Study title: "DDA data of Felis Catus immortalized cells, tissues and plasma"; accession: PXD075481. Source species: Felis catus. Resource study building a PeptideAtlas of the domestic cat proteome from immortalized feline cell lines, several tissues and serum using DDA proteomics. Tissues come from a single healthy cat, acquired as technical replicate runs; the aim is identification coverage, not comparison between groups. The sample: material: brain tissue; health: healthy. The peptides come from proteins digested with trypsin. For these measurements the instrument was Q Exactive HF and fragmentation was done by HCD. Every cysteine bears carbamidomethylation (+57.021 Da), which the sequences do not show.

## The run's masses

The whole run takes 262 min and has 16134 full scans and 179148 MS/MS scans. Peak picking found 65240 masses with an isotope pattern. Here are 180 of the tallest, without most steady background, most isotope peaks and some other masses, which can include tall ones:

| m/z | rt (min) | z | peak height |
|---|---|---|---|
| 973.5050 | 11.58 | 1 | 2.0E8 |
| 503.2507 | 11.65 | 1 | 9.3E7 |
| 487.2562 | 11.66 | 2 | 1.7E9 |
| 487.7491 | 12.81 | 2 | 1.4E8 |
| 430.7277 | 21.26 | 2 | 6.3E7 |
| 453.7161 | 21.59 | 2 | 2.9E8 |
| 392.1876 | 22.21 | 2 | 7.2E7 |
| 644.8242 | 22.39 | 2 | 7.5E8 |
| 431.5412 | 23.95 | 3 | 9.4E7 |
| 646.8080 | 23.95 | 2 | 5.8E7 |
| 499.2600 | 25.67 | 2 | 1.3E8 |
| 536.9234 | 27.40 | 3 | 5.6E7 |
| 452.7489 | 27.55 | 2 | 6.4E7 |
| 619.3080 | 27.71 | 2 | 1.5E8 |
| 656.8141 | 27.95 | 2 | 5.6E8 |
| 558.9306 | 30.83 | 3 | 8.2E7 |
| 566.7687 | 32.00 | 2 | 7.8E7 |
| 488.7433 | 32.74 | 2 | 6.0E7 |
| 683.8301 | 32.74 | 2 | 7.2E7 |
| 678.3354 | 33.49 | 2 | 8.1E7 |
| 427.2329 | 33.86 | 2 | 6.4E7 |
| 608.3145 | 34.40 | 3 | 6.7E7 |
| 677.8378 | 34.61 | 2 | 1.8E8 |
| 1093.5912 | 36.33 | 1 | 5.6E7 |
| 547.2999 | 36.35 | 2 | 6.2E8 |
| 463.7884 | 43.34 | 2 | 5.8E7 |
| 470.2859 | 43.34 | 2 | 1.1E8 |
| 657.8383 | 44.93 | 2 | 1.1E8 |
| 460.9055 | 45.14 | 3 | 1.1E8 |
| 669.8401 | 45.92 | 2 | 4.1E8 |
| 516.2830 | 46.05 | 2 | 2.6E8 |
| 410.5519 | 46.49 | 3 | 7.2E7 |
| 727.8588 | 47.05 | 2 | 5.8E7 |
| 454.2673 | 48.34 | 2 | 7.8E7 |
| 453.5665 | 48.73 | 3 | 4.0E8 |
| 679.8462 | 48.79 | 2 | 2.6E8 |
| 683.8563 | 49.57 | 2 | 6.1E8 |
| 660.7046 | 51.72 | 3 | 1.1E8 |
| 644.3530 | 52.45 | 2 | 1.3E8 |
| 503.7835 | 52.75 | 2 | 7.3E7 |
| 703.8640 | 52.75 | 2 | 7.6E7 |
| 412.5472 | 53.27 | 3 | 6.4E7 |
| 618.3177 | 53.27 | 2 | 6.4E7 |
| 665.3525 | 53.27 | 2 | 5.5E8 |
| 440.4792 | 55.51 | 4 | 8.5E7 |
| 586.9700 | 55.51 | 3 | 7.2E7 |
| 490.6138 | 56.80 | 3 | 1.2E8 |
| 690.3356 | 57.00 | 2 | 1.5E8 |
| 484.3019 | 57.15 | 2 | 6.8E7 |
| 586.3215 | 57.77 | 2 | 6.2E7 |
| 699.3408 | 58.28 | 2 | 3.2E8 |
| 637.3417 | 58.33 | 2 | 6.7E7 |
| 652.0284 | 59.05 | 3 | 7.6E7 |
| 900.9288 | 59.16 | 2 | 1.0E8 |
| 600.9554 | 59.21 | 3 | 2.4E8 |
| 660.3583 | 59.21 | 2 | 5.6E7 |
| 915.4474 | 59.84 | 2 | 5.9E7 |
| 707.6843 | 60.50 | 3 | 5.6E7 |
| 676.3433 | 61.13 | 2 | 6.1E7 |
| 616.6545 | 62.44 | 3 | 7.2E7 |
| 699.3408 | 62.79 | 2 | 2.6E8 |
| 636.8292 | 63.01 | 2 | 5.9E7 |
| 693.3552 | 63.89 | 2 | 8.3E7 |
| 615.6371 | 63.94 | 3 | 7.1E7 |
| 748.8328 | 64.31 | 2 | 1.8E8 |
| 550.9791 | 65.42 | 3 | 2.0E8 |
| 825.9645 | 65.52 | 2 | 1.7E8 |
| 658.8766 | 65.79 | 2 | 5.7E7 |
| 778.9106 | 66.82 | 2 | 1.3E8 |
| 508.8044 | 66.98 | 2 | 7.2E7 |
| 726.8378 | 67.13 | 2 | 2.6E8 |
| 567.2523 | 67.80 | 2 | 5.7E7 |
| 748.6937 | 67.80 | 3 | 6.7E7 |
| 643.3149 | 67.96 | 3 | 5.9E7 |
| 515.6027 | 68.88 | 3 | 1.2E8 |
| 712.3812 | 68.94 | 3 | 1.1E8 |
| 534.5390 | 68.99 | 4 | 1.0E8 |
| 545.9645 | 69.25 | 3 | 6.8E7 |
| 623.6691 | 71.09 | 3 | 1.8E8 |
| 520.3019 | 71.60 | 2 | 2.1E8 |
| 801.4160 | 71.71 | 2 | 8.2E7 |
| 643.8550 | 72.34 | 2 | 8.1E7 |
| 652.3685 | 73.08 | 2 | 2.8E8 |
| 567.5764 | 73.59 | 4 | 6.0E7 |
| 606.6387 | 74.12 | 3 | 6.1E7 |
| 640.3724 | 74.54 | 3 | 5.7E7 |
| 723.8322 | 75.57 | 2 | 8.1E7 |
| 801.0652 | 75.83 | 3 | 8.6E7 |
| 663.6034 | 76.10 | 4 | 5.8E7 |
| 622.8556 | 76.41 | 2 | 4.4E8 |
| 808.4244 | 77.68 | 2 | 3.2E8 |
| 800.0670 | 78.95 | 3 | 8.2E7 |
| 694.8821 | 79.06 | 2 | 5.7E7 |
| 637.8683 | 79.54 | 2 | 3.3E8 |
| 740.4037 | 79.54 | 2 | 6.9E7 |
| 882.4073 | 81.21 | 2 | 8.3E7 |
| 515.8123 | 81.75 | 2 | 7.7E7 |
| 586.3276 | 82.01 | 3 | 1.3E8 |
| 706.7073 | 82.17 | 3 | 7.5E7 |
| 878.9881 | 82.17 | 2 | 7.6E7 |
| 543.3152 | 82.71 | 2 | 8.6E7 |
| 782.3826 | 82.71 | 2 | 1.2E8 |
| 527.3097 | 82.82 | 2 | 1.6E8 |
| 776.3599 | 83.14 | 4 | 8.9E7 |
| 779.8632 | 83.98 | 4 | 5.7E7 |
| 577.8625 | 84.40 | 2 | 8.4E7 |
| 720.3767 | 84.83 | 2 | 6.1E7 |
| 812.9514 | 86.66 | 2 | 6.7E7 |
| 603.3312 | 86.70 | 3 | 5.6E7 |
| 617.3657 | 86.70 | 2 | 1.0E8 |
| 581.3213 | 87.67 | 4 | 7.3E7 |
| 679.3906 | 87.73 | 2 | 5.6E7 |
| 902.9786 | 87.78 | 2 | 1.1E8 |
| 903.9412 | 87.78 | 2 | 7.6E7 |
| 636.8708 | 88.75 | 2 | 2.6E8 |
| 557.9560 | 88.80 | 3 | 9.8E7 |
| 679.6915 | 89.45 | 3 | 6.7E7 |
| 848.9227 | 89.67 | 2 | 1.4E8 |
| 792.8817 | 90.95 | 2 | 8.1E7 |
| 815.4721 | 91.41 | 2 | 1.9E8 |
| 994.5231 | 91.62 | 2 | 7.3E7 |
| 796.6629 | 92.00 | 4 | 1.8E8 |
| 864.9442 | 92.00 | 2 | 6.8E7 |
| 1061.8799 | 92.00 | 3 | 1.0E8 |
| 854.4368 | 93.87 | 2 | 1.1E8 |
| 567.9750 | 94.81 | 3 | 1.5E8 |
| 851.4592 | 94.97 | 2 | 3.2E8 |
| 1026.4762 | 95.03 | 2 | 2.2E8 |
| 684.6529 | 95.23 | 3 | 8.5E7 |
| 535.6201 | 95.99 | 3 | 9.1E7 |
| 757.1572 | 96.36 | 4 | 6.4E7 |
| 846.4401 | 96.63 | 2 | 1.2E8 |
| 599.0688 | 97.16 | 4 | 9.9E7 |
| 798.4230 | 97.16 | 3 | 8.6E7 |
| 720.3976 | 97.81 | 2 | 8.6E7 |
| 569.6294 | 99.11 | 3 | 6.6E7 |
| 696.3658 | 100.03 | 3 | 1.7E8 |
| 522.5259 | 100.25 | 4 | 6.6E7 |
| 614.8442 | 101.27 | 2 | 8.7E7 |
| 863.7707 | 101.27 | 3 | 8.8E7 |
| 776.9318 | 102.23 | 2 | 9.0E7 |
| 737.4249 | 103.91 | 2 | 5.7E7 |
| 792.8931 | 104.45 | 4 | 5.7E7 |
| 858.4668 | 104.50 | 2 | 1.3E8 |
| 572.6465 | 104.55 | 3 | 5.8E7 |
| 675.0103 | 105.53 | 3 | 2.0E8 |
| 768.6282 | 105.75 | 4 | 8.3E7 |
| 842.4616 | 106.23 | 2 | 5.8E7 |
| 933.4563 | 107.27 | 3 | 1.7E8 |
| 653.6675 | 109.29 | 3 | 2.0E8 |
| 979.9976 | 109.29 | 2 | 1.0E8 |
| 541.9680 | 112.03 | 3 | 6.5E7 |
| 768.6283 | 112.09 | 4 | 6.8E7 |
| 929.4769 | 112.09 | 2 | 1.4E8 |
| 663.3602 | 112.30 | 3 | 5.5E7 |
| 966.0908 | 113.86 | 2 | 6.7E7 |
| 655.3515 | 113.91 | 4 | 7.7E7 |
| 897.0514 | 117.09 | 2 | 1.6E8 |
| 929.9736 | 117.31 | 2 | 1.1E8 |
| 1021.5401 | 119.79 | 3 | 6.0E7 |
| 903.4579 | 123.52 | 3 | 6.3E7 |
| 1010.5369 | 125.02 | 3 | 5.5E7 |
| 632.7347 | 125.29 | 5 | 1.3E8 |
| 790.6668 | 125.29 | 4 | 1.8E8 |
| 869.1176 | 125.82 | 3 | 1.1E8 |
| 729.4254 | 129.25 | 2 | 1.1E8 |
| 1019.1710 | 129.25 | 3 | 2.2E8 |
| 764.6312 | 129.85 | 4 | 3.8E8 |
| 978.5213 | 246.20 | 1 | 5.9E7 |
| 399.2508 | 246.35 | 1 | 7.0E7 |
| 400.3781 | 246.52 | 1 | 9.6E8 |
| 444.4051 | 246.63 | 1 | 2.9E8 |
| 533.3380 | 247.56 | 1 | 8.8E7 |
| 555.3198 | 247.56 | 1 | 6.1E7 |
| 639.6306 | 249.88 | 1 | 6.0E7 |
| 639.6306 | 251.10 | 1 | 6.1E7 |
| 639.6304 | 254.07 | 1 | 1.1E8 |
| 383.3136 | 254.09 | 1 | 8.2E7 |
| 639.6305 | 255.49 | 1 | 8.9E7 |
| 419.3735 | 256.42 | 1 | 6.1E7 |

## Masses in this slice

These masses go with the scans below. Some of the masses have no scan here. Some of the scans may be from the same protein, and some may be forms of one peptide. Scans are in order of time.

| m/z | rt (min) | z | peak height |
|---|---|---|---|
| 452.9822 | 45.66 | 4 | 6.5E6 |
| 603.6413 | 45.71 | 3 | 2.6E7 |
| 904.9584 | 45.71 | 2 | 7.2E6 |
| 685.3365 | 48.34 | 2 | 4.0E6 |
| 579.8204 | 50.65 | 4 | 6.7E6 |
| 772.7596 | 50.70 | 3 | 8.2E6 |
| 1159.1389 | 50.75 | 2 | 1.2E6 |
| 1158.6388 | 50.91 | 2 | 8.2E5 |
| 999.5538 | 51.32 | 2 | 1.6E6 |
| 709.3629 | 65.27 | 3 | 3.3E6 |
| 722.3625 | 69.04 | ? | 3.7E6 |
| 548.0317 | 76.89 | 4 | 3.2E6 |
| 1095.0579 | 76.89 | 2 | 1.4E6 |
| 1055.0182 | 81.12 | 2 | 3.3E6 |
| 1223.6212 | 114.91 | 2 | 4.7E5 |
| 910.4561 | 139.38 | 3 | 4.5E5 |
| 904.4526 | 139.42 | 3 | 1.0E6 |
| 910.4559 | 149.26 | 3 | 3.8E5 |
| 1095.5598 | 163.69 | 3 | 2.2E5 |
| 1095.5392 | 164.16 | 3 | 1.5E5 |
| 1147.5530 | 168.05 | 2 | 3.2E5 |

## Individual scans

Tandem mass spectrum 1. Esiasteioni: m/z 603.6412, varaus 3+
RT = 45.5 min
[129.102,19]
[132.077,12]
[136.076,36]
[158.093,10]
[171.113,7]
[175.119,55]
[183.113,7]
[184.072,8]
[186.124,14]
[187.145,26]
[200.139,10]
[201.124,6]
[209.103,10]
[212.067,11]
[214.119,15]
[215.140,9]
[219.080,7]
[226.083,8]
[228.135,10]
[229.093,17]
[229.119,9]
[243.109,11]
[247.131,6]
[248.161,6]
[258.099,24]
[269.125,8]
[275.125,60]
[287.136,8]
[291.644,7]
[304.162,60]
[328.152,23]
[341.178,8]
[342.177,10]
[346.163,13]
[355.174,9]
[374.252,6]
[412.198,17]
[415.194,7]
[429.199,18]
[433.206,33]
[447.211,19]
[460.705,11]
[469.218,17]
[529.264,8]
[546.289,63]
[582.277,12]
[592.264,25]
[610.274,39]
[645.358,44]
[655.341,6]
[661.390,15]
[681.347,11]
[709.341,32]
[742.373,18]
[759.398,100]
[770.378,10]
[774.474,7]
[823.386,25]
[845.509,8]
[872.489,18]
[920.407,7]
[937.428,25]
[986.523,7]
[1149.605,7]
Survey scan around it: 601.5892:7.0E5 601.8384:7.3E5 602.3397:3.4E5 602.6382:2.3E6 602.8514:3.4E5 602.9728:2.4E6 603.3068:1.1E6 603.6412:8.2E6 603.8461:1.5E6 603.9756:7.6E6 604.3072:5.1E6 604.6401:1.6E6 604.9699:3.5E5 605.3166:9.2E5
Matches:
1. HHATYVNNLNVLEER [confident]
Fragment matches:
m/z 136.076: imm(Y)
m/z 158.093: y1-NH3
m/z 175.119: y1
m/z 186.124: internal VN-CO
m/z 200.139: internal NL-CO
m/z 209.103: internal HA
m/z 214.119: internal VN
m/z 228.135: internal NL
m/z 229.093: internal NN
m/z 247.131: a2
m/z 275.125: b2
m/z 287.136: y2-NH3
m/z 304.162: y2
m/z 328.152: b3-H2O
m/z 342.177: internal NNL
m/z 346.163: b3
m/z 355.174: b6²⁺
m/z 412.198: b7²⁺
m/z 415.194: y3-H2O
m/z 429.199: b4-H2O
m/z 433.206: y3
m/z 447.211: b4
m/z 460.705: b8-NH3²⁺
m/z 469.218: b8²⁺
m/z 529.264: y4-NH3
m/z 546.289: y4
m/z 582.277: a5
m/z 592.264: b5-H2O
m/z 610.274: b5
m/z 645.358: y5
m/z 681.347: a6
m/z 709.341: b6
m/z 742.373: y6-NH3
m/z 759.398: y6
m/z 823.386: b7
m/z 872.489: y7
m/z 920.407: b8-NH3
m/z 937.428: b8
m/z 986.523: y8

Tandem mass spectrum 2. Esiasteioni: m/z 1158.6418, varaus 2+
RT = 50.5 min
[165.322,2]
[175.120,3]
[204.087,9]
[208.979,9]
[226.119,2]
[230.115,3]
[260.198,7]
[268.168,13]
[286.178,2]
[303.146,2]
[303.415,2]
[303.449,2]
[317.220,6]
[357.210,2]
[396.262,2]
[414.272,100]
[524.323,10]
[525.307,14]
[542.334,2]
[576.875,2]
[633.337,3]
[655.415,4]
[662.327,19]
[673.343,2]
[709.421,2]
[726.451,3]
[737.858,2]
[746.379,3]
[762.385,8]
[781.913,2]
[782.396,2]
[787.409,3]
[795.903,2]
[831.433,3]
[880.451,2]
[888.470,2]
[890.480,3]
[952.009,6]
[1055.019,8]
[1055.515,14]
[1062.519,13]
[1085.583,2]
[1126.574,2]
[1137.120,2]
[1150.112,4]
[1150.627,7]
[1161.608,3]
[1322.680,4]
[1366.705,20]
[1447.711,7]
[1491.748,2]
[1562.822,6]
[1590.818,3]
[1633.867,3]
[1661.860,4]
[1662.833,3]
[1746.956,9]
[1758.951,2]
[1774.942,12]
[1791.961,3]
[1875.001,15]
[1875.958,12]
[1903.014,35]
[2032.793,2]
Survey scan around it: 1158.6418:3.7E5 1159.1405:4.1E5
Matches:
1. YREALEKGDVTTQVALQPGLK [confident]
Fragment matches:
m/z 226.119: internal QP
m/z 230.115: internal TQ
m/z 260.198: y2
m/z 268.168: internal PGL
m/z 303.146: b2-NH3
m/z 317.220: y3
m/z 396.262: y4-H2O
m/z 414.272: y4
m/z 525.307: y5-NH3
m/z 542.334: y5
m/z 633.337: b5
m/z 655.415: y6
m/z 673.343: b12-H2O²⁺
m/z 709.421: y7-NH3
m/z 726.451: y7
m/z 737.858: b13-NH3²⁺
m/z 746.379: b13²⁺
m/z 762.385: b6
m/z 787.409: b14-NH3²⁺
m/z 795.903: b14²⁺
m/z 831.433: b15²⁺
m/z 890.480: b7
m/z 952.009: b17²⁺
m/z 1062.519: b9
m/z 1085.583: b20²⁺
m/z 1150.112: precursor-NH3²⁺
m/z 1161.608: b10
m/z 1491.748: b13
m/z 1562.822: a14
m/z 1590.818: b14
m/z 1633.867: a15
m/z 1661.860: b15
m/z 1746.956: a16
m/z 1774.942: b16
m/z 1875.001: a17
m/z 1903.014: b17

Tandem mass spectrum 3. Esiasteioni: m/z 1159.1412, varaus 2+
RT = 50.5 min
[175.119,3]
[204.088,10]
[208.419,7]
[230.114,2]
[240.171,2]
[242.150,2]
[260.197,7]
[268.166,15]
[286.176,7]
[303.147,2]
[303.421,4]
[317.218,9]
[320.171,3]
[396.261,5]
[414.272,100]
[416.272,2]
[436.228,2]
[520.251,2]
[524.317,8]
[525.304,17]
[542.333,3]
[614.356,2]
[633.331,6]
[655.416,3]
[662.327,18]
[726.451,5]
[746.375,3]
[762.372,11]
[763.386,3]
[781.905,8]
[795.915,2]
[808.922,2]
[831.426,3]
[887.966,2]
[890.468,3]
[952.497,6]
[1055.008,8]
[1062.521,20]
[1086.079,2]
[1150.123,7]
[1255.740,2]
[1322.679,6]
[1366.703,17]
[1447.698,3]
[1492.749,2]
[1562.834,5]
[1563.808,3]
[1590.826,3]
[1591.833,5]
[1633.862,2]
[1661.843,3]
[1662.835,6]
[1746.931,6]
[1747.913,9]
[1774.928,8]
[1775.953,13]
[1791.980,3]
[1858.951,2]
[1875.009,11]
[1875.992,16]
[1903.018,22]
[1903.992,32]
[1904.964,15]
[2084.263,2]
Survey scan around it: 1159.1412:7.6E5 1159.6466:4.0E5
Matches:
1. YREALEKGDVTTQVALQPGLK with an M+1 precursor [confident]
Fragment matches:
m/z 230.114: internal TQ
m/z 242.150: internal LQ
m/z 260.197: y2
m/z 268.166: internal PGL
m/z 303.147: b2-NH3
m/z 317.218: y3
m/z 320.171: b2
m/z 396.261: y4-H2O
m/z 414.272: y4
m/z 520.251: b4
m/z 525.304: y5-NH3
m/z 542.333: y5
m/z 633.331: b5
m/z 655.416: y6
m/z 726.451: y7
m/z 746.375: b13²⁺
m/z 762.372: b6
m/z 795.915: b14²⁺
m/z 831.426: b15²⁺
m/z 887.966: b16²⁺
m/z 890.468: b7
m/z 1062.521: b9
m/z 1150.123: precursor-NH3²⁺
m/z 1590.826: b14
m/z 1591.833: b14 13C
m/z 1633.862: a15
m/z 1661.843: b15
m/z 1662.835: b15 13C
m/z 1746.931: a16
m/z 1774.928: b16
m/z 1903.018: b17

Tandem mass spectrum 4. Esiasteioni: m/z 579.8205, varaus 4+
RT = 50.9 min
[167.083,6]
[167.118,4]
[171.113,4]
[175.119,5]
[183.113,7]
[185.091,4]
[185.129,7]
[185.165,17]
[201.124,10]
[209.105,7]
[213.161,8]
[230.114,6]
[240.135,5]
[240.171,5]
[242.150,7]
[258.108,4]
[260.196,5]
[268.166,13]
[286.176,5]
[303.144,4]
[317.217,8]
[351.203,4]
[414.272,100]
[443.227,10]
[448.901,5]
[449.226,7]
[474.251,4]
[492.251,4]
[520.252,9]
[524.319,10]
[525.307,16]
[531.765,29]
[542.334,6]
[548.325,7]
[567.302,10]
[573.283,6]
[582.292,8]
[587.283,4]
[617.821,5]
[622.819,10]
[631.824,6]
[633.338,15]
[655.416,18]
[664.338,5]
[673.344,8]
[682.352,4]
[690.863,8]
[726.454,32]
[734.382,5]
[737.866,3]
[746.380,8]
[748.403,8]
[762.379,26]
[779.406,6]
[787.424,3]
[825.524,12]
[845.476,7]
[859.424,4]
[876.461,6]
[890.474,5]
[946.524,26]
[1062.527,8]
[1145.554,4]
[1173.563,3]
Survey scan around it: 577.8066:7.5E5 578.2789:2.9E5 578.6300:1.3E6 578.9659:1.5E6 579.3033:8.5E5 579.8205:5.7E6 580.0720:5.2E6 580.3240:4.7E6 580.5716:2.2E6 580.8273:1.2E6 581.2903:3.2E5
Same neutral mass as scan 2, at another charge and at about the same time. Shared peaks include that scan's b9, b13²⁺, y2, y3, y4, y5, y6 and y7.
Matches:
1. YREALEKGDVTTQVALQPGLK [confident]
Fragment matches:
m/z 171.113: internal VA
m/z 183.113: internal VT-H2O
m/z 185.129: internal AL
m/z 201.124: internal VT
m/z 230.114: internal TQ
m/z 242.150: internal LQ
m/z 260.196: y2
m/z 268.166: internal PGL
m/z 303.144: b2-NH3
m/z 317.217: y3
m/z 414.272: y4
m/z 474.251: b8²⁺
m/z 520.252: b4
m/z 525.307: y5-NH3
m/z 531.765: b9²⁺
m/z 542.334: y5
m/z 622.819: b11-H2O²⁺
m/z 631.824: b11²⁺
m/z 633.338: b5
m/z 655.416: y6
m/z 673.344: b12-H2O²⁺
m/z 682.352: b12²⁺
m/z 726.454: y7
m/z 734.382: a6
m/z 737.866: b13-NH3²⁺
m/z 746.380: b13²⁺
m/z 762.379: b6
m/z 825.524: y8
m/z 890.474: b7
m/z 1062.527: b9

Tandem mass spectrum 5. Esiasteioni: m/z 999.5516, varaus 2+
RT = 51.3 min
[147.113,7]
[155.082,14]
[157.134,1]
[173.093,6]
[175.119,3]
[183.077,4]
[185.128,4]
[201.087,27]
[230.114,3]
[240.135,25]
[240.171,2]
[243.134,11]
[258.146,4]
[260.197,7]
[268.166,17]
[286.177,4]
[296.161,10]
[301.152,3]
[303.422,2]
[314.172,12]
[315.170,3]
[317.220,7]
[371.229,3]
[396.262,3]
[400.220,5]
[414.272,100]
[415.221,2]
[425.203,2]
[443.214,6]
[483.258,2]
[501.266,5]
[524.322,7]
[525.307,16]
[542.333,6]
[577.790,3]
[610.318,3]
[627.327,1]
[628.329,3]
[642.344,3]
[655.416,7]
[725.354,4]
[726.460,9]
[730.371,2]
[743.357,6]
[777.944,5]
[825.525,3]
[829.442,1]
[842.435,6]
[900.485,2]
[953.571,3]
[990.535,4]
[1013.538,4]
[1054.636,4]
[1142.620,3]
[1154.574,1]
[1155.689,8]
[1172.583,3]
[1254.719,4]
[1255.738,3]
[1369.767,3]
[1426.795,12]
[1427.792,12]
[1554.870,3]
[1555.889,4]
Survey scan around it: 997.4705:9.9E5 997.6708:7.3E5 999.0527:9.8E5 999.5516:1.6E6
Matches:
1. EALEKGDVTTQVALQPGLK with an M+1 precursor [confident]
Fragment matches:
m/z 147.113: y1
m/z 155.082: internal PG
m/z 157.134: internal AL-CO
m/z 173.093: a2
m/z 183.077: b2-H2O
m/z 185.128: internal AL
m/z 201.087: b2
m/z 230.114: internal TQ
m/z 240.135: internal EK-H2O
m/z 243.134: internal LE
m/z 258.146: internal EK
m/z 260.197: y2
m/z 268.166: internal PGL
m/z 286.177: a3
m/z 296.161: b3-H2O
m/z 301.152: internal KGD
m/z 314.172: b3
m/z 317.220: y3
m/z 371.229: internal LEK
m/z 396.262: y4-H2O
m/z 400.220: internal KGDV
m/z 414.272: y4
m/z 415.221: a4
m/z 425.203: b4-H2O
m/z 443.214: b4
m/z 525.307: y5-NH3
m/z 542.333: y5
m/z 577.790: b11-H2O²⁺
m/z 610.318: b6-H2O
m/z 627.327: b12-H2O²⁺
m/z 628.329: b6
m/z 655.416: y6
m/z 725.354: b7-H2O
m/z 726.460: y7
m/z 743.357: b7
m/z 777.944: y15²⁺
m/z 825.525: y8
m/z 842.435: b8
m/z 953.571: y9
m/z 990.535: precursor-NH3²⁺
m/z 1054.636: y10
m/z 1154.574: b11-H2O
m/z 1155.689: y11
m/z 1172.583: b11
m/z 1369.767: y13
m/z 1426.795: y14
m/z 1427.792: y14 13C
m/z 1554.870: y15

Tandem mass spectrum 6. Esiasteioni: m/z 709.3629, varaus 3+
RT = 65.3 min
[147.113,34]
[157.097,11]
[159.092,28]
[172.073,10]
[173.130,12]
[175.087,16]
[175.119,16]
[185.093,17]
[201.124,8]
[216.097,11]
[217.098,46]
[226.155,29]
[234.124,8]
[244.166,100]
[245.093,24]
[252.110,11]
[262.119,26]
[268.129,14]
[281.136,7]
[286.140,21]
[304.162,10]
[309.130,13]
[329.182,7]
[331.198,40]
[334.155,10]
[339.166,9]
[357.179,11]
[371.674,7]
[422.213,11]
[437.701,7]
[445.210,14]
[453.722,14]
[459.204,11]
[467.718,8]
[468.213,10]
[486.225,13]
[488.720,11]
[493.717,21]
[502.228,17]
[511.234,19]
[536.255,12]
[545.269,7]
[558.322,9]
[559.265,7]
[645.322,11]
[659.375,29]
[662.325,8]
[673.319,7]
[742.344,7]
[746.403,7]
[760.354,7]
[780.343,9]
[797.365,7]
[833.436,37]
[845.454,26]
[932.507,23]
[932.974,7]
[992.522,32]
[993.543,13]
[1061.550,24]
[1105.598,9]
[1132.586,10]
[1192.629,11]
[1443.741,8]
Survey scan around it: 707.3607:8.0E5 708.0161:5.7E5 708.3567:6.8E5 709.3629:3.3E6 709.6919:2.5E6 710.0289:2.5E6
Matches:
1. FNGGGHINHSIFWTNLSPK [confident]
Fragment matches:
m/z 147.113: y1
m/z 157.097: y3-H2O²⁺
m/z 159.092: imm(W)
m/z 172.073: internal NG
m/z 173.130: internal SI-CO
m/z 185.093: internal SP
m/z 201.124: internal SI
m/z 216.097: internal TN
m/z 226.155: y2-H2O
m/z 234.124: a2
m/z 244.166: y2
m/z 245.093: b2-NH3
m/z 252.110: internal NH
m/z 262.119: b2
m/z 309.130: internal GGGH
m/z 329.182: internal TNL
m/z 331.198: y3
m/z 334.155: internal FW
m/z 422.213: internal GHIN
m/z 459.204: b9-NH3²⁺
m/z 467.718: b9²⁺
m/z 502.228: b10-H2O²⁺
m/z 511.234: b10²⁺
m/z 558.322: y5
m/z 559.265: b11-NH3²⁺
m/z 659.375: y6
m/z 780.343: b8-NH3
m/z 797.365: b8
m/z 845.454: y7
m/z 932.974: y17²⁺
m/z 992.522: y8
m/z 1105.598: y9
m/z 1192.629: y10
m/z 1443.741: y12

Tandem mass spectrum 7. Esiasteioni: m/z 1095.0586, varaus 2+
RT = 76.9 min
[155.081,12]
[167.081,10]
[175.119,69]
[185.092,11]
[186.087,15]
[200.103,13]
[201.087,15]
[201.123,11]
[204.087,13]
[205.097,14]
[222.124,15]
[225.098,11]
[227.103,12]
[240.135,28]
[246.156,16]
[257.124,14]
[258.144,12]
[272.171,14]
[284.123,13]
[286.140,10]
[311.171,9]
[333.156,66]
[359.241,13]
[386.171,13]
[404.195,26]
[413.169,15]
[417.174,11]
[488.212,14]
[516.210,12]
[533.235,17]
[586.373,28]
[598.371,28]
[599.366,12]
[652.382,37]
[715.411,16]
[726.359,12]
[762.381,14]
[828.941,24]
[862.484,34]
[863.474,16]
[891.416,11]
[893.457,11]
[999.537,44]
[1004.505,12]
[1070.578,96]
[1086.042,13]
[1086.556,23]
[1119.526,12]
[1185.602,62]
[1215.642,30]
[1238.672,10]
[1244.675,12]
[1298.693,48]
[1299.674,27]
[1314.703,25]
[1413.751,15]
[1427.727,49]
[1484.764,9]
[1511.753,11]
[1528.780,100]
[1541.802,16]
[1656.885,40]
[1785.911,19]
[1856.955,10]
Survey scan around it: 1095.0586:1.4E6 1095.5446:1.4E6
Matches:
1. FGQAEKTELDAHFENLLAR [confident]
Fragment matches:
m/z 175.119: y1
m/z 186.087: internal GQ
m/z 200.103: internal QA
m/z 201.087: internal AE
m/z 205.097: b2
m/z 240.135: internal EK-H2O
m/z 246.156: y2
m/z 257.124: internal GQA
m/z 258.144: internal EK
m/z 333.156: b3
m/z 359.241: y3
m/z 386.171: internal GQAE
m/z 404.195: b4
m/z 516.210: b5-NH3
m/z 533.235: b5
m/z 586.373: y5
m/z 715.411: y6
m/z 762.381: b7
m/z 828.941: y14²⁺
m/z 862.484: y7
m/z 891.416: b8
m/z 893.457: y15²⁺
m/z 999.537: y8
m/z 1004.505: b9
m/z 1070.578: y9
m/z 1086.042: precursor-H2O²⁺
m/z 1119.526: b10
m/z 1185.602: y10
m/z 1298.693: y11
m/z 1427.727: y12
m/z 1511.753: y13-NH3
m/z 1528.780: y13
m/z 1656.885: y14
m/z 1785.911: y15
m/z 1856.955: y16

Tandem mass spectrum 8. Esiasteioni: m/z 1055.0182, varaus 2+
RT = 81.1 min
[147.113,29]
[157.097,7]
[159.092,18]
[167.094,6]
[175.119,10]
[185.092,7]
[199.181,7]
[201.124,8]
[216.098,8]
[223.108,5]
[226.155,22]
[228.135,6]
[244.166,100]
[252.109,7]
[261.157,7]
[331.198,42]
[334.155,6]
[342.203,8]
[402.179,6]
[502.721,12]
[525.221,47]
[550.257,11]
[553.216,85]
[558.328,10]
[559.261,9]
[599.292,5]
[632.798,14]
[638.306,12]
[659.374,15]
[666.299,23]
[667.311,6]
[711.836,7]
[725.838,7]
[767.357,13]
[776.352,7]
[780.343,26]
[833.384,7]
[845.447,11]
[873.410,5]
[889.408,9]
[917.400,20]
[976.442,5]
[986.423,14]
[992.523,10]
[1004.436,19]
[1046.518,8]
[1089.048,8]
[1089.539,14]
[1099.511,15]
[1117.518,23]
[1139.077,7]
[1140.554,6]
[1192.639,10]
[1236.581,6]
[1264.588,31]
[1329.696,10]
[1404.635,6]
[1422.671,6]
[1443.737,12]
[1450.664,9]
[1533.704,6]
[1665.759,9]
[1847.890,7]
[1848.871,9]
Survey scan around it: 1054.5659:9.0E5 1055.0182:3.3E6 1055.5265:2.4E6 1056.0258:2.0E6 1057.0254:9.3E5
Compared with scan 6, this peptide measures about 17.05 Da lighter. Recurring here: that scan's y2, y3, y5, y6, y7, y8, y10 and y12. Moved by the same mass, divided by the ion's charge: scan 6's b10²⁺ to 502.721.
Matches:
1. FN(-nh3)GGGHINHSIFWTNLSPK [leaning]
Fragment matches:
m/z 147.113: y1
m/z 157.097: internal SP-CO
m/z 159.092: imm(W)
m/z 185.092: internal SP
m/z 201.124: internal SI
m/z 216.098: internal TN
m/z 226.155: y2-H2O
m/z 228.135: internal IN
m/z 244.166: y2
m/z 252.109: internal NH
m/z 331.198: y3
m/z 334.155: internal FW
m/z 402.179: internal WTN
m/z 502.721: b10²⁺
m/z 525.221: a6
m/z 550.257: b11-H2O²⁺
m/z 553.216: b6
m/z 558.328: y5
m/z 559.261: b11²⁺
m/z 632.798: b12²⁺
m/z 638.306: a7
m/z 659.374: y6
m/z 666.299: b7
m/z 725.838: b13²⁺
m/z 767.357: b14-H2O²⁺
m/z 780.343: b8
m/z 833.384: b15²⁺
m/z 845.447: y7
m/z 889.408: a9
m/z 917.400: b9
m/z 976.442: a10
m/z 986.423: b10-H2O
m/z 992.523: y8
m/z 1004.436: b10
m/z 1099.511: b11-H2O
m/z 1117.518: b11
m/z 1192.639: y10
m/z 1264.588: b12
m/z 1329.696: y11
m/z 1422.671: a13
m/z 1443.737: y12
m/z 1450.664: b13
m/z 1533.704: b14-H2O
m/z 1665.759: b15

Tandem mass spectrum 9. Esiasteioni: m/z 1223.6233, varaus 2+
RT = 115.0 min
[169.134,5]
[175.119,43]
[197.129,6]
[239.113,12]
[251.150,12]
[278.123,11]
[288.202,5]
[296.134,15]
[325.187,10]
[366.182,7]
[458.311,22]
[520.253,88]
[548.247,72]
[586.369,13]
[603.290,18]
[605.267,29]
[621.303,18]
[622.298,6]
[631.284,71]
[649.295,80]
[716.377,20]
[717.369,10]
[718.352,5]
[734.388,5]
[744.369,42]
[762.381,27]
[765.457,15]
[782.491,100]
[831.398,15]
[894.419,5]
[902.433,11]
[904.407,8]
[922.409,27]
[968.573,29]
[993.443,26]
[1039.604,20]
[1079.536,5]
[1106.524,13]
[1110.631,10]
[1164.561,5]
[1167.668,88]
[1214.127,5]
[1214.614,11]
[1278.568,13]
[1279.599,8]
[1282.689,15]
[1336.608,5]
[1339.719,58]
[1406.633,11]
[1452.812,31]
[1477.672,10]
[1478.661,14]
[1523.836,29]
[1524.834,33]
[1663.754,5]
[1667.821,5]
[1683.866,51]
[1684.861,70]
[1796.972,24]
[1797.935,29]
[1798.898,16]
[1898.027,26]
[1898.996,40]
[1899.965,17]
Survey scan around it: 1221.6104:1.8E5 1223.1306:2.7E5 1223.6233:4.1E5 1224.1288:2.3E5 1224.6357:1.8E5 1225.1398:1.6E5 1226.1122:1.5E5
Matches: no confident match

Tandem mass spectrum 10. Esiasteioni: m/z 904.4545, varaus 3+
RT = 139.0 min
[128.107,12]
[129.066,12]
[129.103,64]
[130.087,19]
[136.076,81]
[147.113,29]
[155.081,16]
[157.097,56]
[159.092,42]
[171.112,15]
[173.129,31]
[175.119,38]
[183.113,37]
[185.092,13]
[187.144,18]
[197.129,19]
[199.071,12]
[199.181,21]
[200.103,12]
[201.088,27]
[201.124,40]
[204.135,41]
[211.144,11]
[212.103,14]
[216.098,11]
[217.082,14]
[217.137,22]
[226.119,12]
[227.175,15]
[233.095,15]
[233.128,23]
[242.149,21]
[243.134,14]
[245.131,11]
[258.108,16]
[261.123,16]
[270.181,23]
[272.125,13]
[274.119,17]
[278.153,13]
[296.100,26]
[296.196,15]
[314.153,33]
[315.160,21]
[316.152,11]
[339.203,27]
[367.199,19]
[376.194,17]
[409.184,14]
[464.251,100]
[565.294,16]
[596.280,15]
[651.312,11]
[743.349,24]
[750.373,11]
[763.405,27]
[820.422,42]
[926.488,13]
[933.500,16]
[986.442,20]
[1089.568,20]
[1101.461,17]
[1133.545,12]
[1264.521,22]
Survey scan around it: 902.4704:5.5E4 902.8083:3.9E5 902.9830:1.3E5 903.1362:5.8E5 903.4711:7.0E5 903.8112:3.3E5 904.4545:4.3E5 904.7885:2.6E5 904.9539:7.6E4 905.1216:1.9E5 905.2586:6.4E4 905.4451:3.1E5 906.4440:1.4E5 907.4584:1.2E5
Matches:
1. VTNGELLAQYMAEAASELGPTTPYGK [fairly confident]
Fragment matches:
m/z 129.103: y1-H2O
m/z 130.087: y1-NH3
m/z 136.076: imm(Y)
m/z 147.113: y1
m/z 173.129: a2
m/z 183.113: b2-H2O
m/z 201.124: b2
m/z 204.135: y2
m/z 272.125: internal AEA
m/z 367.199: y3
m/z 464.251: y4
m/z 565.294: y5
m/z 763.405: y7
m/z 820.422: y8
m/z 926.488: b9
m/z 933.500: y9
m/z 1089.568: b10

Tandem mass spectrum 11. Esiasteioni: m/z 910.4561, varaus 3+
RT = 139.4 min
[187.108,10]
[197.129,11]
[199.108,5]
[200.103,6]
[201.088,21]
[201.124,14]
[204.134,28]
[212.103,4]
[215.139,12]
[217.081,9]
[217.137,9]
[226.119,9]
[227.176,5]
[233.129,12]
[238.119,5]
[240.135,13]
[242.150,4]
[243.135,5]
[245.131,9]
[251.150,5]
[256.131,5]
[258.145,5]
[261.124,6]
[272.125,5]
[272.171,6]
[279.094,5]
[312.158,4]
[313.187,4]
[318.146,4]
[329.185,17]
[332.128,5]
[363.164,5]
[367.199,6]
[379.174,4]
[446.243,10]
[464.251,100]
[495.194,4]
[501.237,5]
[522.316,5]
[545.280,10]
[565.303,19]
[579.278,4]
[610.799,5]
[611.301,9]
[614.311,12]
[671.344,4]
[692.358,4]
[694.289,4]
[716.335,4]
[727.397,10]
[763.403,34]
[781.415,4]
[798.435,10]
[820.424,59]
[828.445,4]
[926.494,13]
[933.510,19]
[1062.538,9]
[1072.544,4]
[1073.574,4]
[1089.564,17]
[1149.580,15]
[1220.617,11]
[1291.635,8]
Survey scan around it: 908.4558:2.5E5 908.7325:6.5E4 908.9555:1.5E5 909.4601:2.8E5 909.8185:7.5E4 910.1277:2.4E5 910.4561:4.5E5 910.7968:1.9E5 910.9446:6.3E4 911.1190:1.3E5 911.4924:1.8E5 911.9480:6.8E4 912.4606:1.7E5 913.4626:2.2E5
Matches:
1. VTNGELLAQYM(ox)AEAASELGPTTPYGK with an M+2 precursor [confident]
Fragment matches:
m/z 187.108: y2-NH3
m/z 199.108: internal PT
m/z 200.103: internal AQ
m/z 201.088: internal AE
m/z 201.124: b2
m/z 204.134: y2
m/z 215.139: internal EL-CO
m/z 217.081: internal SE
m/z 227.176: internal LL
m/z 233.129: internal PY-CO
m/z 238.119: internal GPT-H2O
m/z 243.135: internal EL
m/z 256.131: internal GPT
m/z 261.124: internal PY
m/z 272.125: internal AEA
m/z 313.187: internal LAQ
m/z 318.146: internal PYG
m/z 363.164: internal AQY
m/z 367.199: y3
m/z 446.243: y4-H2O
m/z 464.251: y4
m/z 501.237: b5
m/z 565.303: y5
m/z 614.311: b6
m/z 727.397: b7
m/z 763.403: y7
m/z 781.415: b8-NH3
m/z 798.435: b8
m/z 820.424: y8
m/z 926.494: b9
m/z 933.510: y9
m/z 1062.538: y10
m/z 1072.544: b10-NH3
m/z 1089.564: b10
m/z 1149.580: y11
m/z 1220.617: y12
m/z 1291.635: y13

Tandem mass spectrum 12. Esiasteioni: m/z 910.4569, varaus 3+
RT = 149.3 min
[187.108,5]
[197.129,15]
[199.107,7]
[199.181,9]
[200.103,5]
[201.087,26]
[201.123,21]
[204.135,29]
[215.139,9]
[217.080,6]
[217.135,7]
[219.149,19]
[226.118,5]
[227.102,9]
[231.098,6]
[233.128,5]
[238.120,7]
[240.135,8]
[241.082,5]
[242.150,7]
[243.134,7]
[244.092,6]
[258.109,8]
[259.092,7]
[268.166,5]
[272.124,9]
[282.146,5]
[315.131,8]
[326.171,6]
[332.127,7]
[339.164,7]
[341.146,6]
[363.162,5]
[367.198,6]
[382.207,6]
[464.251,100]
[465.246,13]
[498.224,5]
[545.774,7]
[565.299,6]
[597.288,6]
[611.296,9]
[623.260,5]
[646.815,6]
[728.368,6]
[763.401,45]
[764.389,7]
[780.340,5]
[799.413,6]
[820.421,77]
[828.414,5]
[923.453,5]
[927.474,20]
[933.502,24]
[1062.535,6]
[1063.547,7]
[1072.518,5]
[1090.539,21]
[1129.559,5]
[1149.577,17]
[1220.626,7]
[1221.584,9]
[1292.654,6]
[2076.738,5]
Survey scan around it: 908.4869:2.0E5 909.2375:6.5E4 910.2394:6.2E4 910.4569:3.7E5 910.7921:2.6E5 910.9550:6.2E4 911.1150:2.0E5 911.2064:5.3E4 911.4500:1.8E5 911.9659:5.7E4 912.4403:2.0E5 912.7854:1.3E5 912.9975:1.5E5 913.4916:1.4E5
Matches:
1. VTN(deam)GELLAQYM(ox)AEAASELGPTTPYGK with an M+1 precursor [fairly confident]
Fragment matches:
m/z 187.108: y2-NH3
m/z 199.107: internal PT
m/z 200.103: internal AQ
m/z 201.087: internal AE
m/z 201.123: b2
m/z 204.135: y2
m/z 215.139: internal EL-CO
m/z 217.080: internal TN(deam)
m/z 243.134: internal EL
m/z 268.166: internal LGP
m/z 272.124: internal AEA
m/z 367.198: y3
m/z 382.207: y7²⁺
m/z 464.251: y4
m/z 565.299: y5
m/z 597.288: b6-H2O
m/z 763.401: y7
m/z 799.413: b8
m/z 820.421: y8
m/z 927.474: b9
m/z 933.502: y9
m/z 1062.535: y10
m/z 1063.547: y10 13C
m/z 1072.518: b10-H2O
m/z 1090.539: b10
m/z 1149.577: y11
m/z 1220.626: y12

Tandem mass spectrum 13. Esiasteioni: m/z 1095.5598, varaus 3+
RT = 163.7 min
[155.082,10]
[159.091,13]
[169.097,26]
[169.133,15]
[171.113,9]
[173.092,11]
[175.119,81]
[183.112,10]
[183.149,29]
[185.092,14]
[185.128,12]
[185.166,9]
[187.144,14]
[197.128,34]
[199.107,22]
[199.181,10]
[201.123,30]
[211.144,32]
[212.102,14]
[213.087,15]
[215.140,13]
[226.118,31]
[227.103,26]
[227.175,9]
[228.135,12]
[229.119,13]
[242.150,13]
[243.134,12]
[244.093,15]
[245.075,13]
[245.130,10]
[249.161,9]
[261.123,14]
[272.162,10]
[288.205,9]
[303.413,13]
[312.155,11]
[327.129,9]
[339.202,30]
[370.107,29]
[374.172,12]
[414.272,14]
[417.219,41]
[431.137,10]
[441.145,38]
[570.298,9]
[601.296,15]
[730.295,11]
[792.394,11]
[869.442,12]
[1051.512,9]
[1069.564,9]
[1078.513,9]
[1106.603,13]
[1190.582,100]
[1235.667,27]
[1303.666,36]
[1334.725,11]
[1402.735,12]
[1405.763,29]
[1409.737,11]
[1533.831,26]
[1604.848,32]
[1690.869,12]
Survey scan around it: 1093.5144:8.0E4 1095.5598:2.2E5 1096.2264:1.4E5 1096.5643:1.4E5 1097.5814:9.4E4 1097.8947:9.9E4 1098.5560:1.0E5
Matches:
1. ADDADELIAPGTPIQFDIVLPATEFLDQNR [fairly confident]
Fragment matches:
m/z 175.119: y1
m/z 226.118: internal APG
m/z 339.202: internal PIQ
m/z 417.219: y3
m/z 601.296: internal PIQFD
m/z 730.295: b7
m/z 792.394: y6
m/z 1190.582: y10
m/z 1303.666: y11
m/z 1334.725: y24²⁺
m/z 1402.735: y12

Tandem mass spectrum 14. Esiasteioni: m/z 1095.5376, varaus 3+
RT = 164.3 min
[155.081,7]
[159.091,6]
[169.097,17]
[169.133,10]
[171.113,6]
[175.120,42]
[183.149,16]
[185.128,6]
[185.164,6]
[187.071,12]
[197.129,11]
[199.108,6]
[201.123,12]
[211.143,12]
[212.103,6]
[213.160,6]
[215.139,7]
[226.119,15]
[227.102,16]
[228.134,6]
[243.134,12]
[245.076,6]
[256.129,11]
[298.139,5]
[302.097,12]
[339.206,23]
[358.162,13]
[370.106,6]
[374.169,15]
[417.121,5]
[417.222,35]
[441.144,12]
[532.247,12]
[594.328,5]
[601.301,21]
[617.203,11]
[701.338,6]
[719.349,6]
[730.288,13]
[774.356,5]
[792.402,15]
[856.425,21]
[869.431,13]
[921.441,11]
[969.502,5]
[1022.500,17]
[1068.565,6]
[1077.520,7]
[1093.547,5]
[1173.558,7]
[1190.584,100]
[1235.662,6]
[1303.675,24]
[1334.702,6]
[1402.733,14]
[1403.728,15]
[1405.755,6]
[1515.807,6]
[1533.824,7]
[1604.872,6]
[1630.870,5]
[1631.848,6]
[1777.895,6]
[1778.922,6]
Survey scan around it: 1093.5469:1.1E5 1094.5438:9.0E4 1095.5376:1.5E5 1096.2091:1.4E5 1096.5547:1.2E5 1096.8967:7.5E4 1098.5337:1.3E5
Same precursor as scan 13. Recurring here: that scan's b7, y1, y3, y6, y10, y11, y12 and y24²⁺.
Matches:
1. ADDADELIAPGTPIQFDIVLPATEFLDQNR [confident]
Fragment matches:
m/z 155.081: internal PG
m/z 169.097: internal AP
m/z 171.113: internal TP-CO
m/z 175.120: y1
m/z 183.149: internal PI-CO
m/z 185.128: internal IA
m/z 185.164: internal IV-CO
m/z 187.071: b2
m/z 199.108: internal TP
m/z 211.143: internal PI
m/z 213.160: internal IV
m/z 215.139: internal EL-CO
m/z 226.119: internal APG
m/z 243.134: internal EL
m/z 245.076: internal DE
m/z 256.129: internal PGT
m/z 302.097: b3
m/z 358.162: internal DEL
m/z 417.222: y3
m/z 532.247: y4
m/z 594.328: internal PGTPIQ
m/z 601.301: internal PIQFD
m/z 617.203: b6
m/z 730.288: b7
m/z 792.402: y6
m/z 921.441: y7
m/z 1022.500: y8
m/z 1093.547: y9
m/z 1173.558: y10-NH3
m/z 1190.584: y10
m/z 1303.675: y11
m/z 1334.702: y24²⁺
m/z 1402.733: y12
m/z 1403.728: y12 13C
m/z 1515.807: y13
m/z 1630.870: y14
m/z 1777.895: y15

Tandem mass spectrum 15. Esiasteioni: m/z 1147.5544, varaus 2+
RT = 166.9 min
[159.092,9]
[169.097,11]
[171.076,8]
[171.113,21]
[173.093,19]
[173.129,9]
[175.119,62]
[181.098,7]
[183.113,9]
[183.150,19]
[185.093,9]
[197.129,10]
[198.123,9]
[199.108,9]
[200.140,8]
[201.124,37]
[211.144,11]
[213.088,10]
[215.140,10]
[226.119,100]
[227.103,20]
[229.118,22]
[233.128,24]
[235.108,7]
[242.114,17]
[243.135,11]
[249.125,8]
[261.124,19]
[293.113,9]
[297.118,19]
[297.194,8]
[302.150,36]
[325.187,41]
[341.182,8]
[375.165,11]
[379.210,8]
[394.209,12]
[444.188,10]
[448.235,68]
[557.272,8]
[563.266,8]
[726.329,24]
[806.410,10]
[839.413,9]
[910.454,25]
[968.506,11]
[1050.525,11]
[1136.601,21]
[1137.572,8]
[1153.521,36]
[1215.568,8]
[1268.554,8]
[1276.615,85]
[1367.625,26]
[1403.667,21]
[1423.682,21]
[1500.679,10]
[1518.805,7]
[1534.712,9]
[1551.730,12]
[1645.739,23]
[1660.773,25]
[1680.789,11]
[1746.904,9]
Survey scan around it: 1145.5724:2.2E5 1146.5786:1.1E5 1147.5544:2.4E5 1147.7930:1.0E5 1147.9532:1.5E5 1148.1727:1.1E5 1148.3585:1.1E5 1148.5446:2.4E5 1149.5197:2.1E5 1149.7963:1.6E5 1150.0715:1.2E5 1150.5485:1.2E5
Matches:
1. ATFMYEQFPELMNMLWSR [fairly confident]
Fragment matches:
m/z 159.092: imm(W)
m/z 173.093: b2
m/z 175.119: y1
m/z 302.150: b3-H2O
m/z 448.235: y3
m/z 806.410: y6
m/z 1050.525: y8
m/z 1276.615: y10
m/z 1423.682: y11
m/z 1534.712: y12-NH3
m/z 1551.730: y12
m/z 1680.789: y13

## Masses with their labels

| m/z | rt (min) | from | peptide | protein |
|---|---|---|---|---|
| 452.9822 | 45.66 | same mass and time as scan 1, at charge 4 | HHATYVNNLNVLEER | SOD2 |
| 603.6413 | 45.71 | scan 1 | HHATYVNNLNVLEER | SOD2 |
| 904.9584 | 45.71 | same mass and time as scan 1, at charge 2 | HHATYVNNLNVLEER | SOD2 |
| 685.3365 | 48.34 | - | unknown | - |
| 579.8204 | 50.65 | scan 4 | YREALEKGDVTTQVALQPGLK | SOD2 |
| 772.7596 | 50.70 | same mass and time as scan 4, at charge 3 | YREALEKGDVTTQVALQPGLK | SOD2 |
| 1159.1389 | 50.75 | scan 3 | YREALEKGDVTTQVALQPGLK with an M+1 precursor | SOD2 |
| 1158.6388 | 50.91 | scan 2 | YREALEKGDVTTQVALQPGLK | SOD2 |
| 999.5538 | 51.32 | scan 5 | EALEKGDVTTQVALQPGLK with an M+1 precursor | SOD2 |
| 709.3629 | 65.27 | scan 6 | FNGGGHINHSIFWTNLSPK | SOD2 |
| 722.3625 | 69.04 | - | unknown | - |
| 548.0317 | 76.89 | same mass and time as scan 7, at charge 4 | FGQAEKTELDAHFENLLAR | SH3GLB2 |
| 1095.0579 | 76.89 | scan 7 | FGQAEKTELDAHFENLLAR | SH3GLB2 |
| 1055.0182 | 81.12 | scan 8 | FN(-nh3)GGGHINHSIFWTNLSPK (uncertain) | SOD2, if the peptide is right |
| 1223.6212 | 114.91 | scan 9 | unknown | - |
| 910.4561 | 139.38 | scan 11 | VTNGELLAQYM(ox)AEAASELGPTTPYGK with an M+2 precursor | SH3GLB2 |
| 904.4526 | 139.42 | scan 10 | VTNGELLAQYMAEAASELGPTTPYGK | SH3GLB2 |
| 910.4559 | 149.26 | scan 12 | VTN(deam)GELLAQYM(ox)AEAASELGPTTPYGK with an M+1 precursor | SH3GLB2 |
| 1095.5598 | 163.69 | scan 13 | ADDADELIAPGTPIQFDIVLPATEFLDQNR | APPL2 |
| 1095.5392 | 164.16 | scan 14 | ADDADELIAPGTPIQFDIVLPATEFLDQNR | APPL2 |
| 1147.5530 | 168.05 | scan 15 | ATFMYEQFPELMNMLWSR | CLINT1 |

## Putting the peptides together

- Scans 1, 2, 3, 4, 5 and 6: 4 peptides of Superoxide dismutase (SOD2, A0ABI7Z3P6). These scans cover residues 54-108 of its 230 residues. Scan 8 may belong here too.
- Scans 7, 10, 11 and 12: 2 peptides of Endophilin-B2 (SH3GLB2, A0ABI8AJS0). These scans cover residues 27-45 and 88-113 of its 454 residues.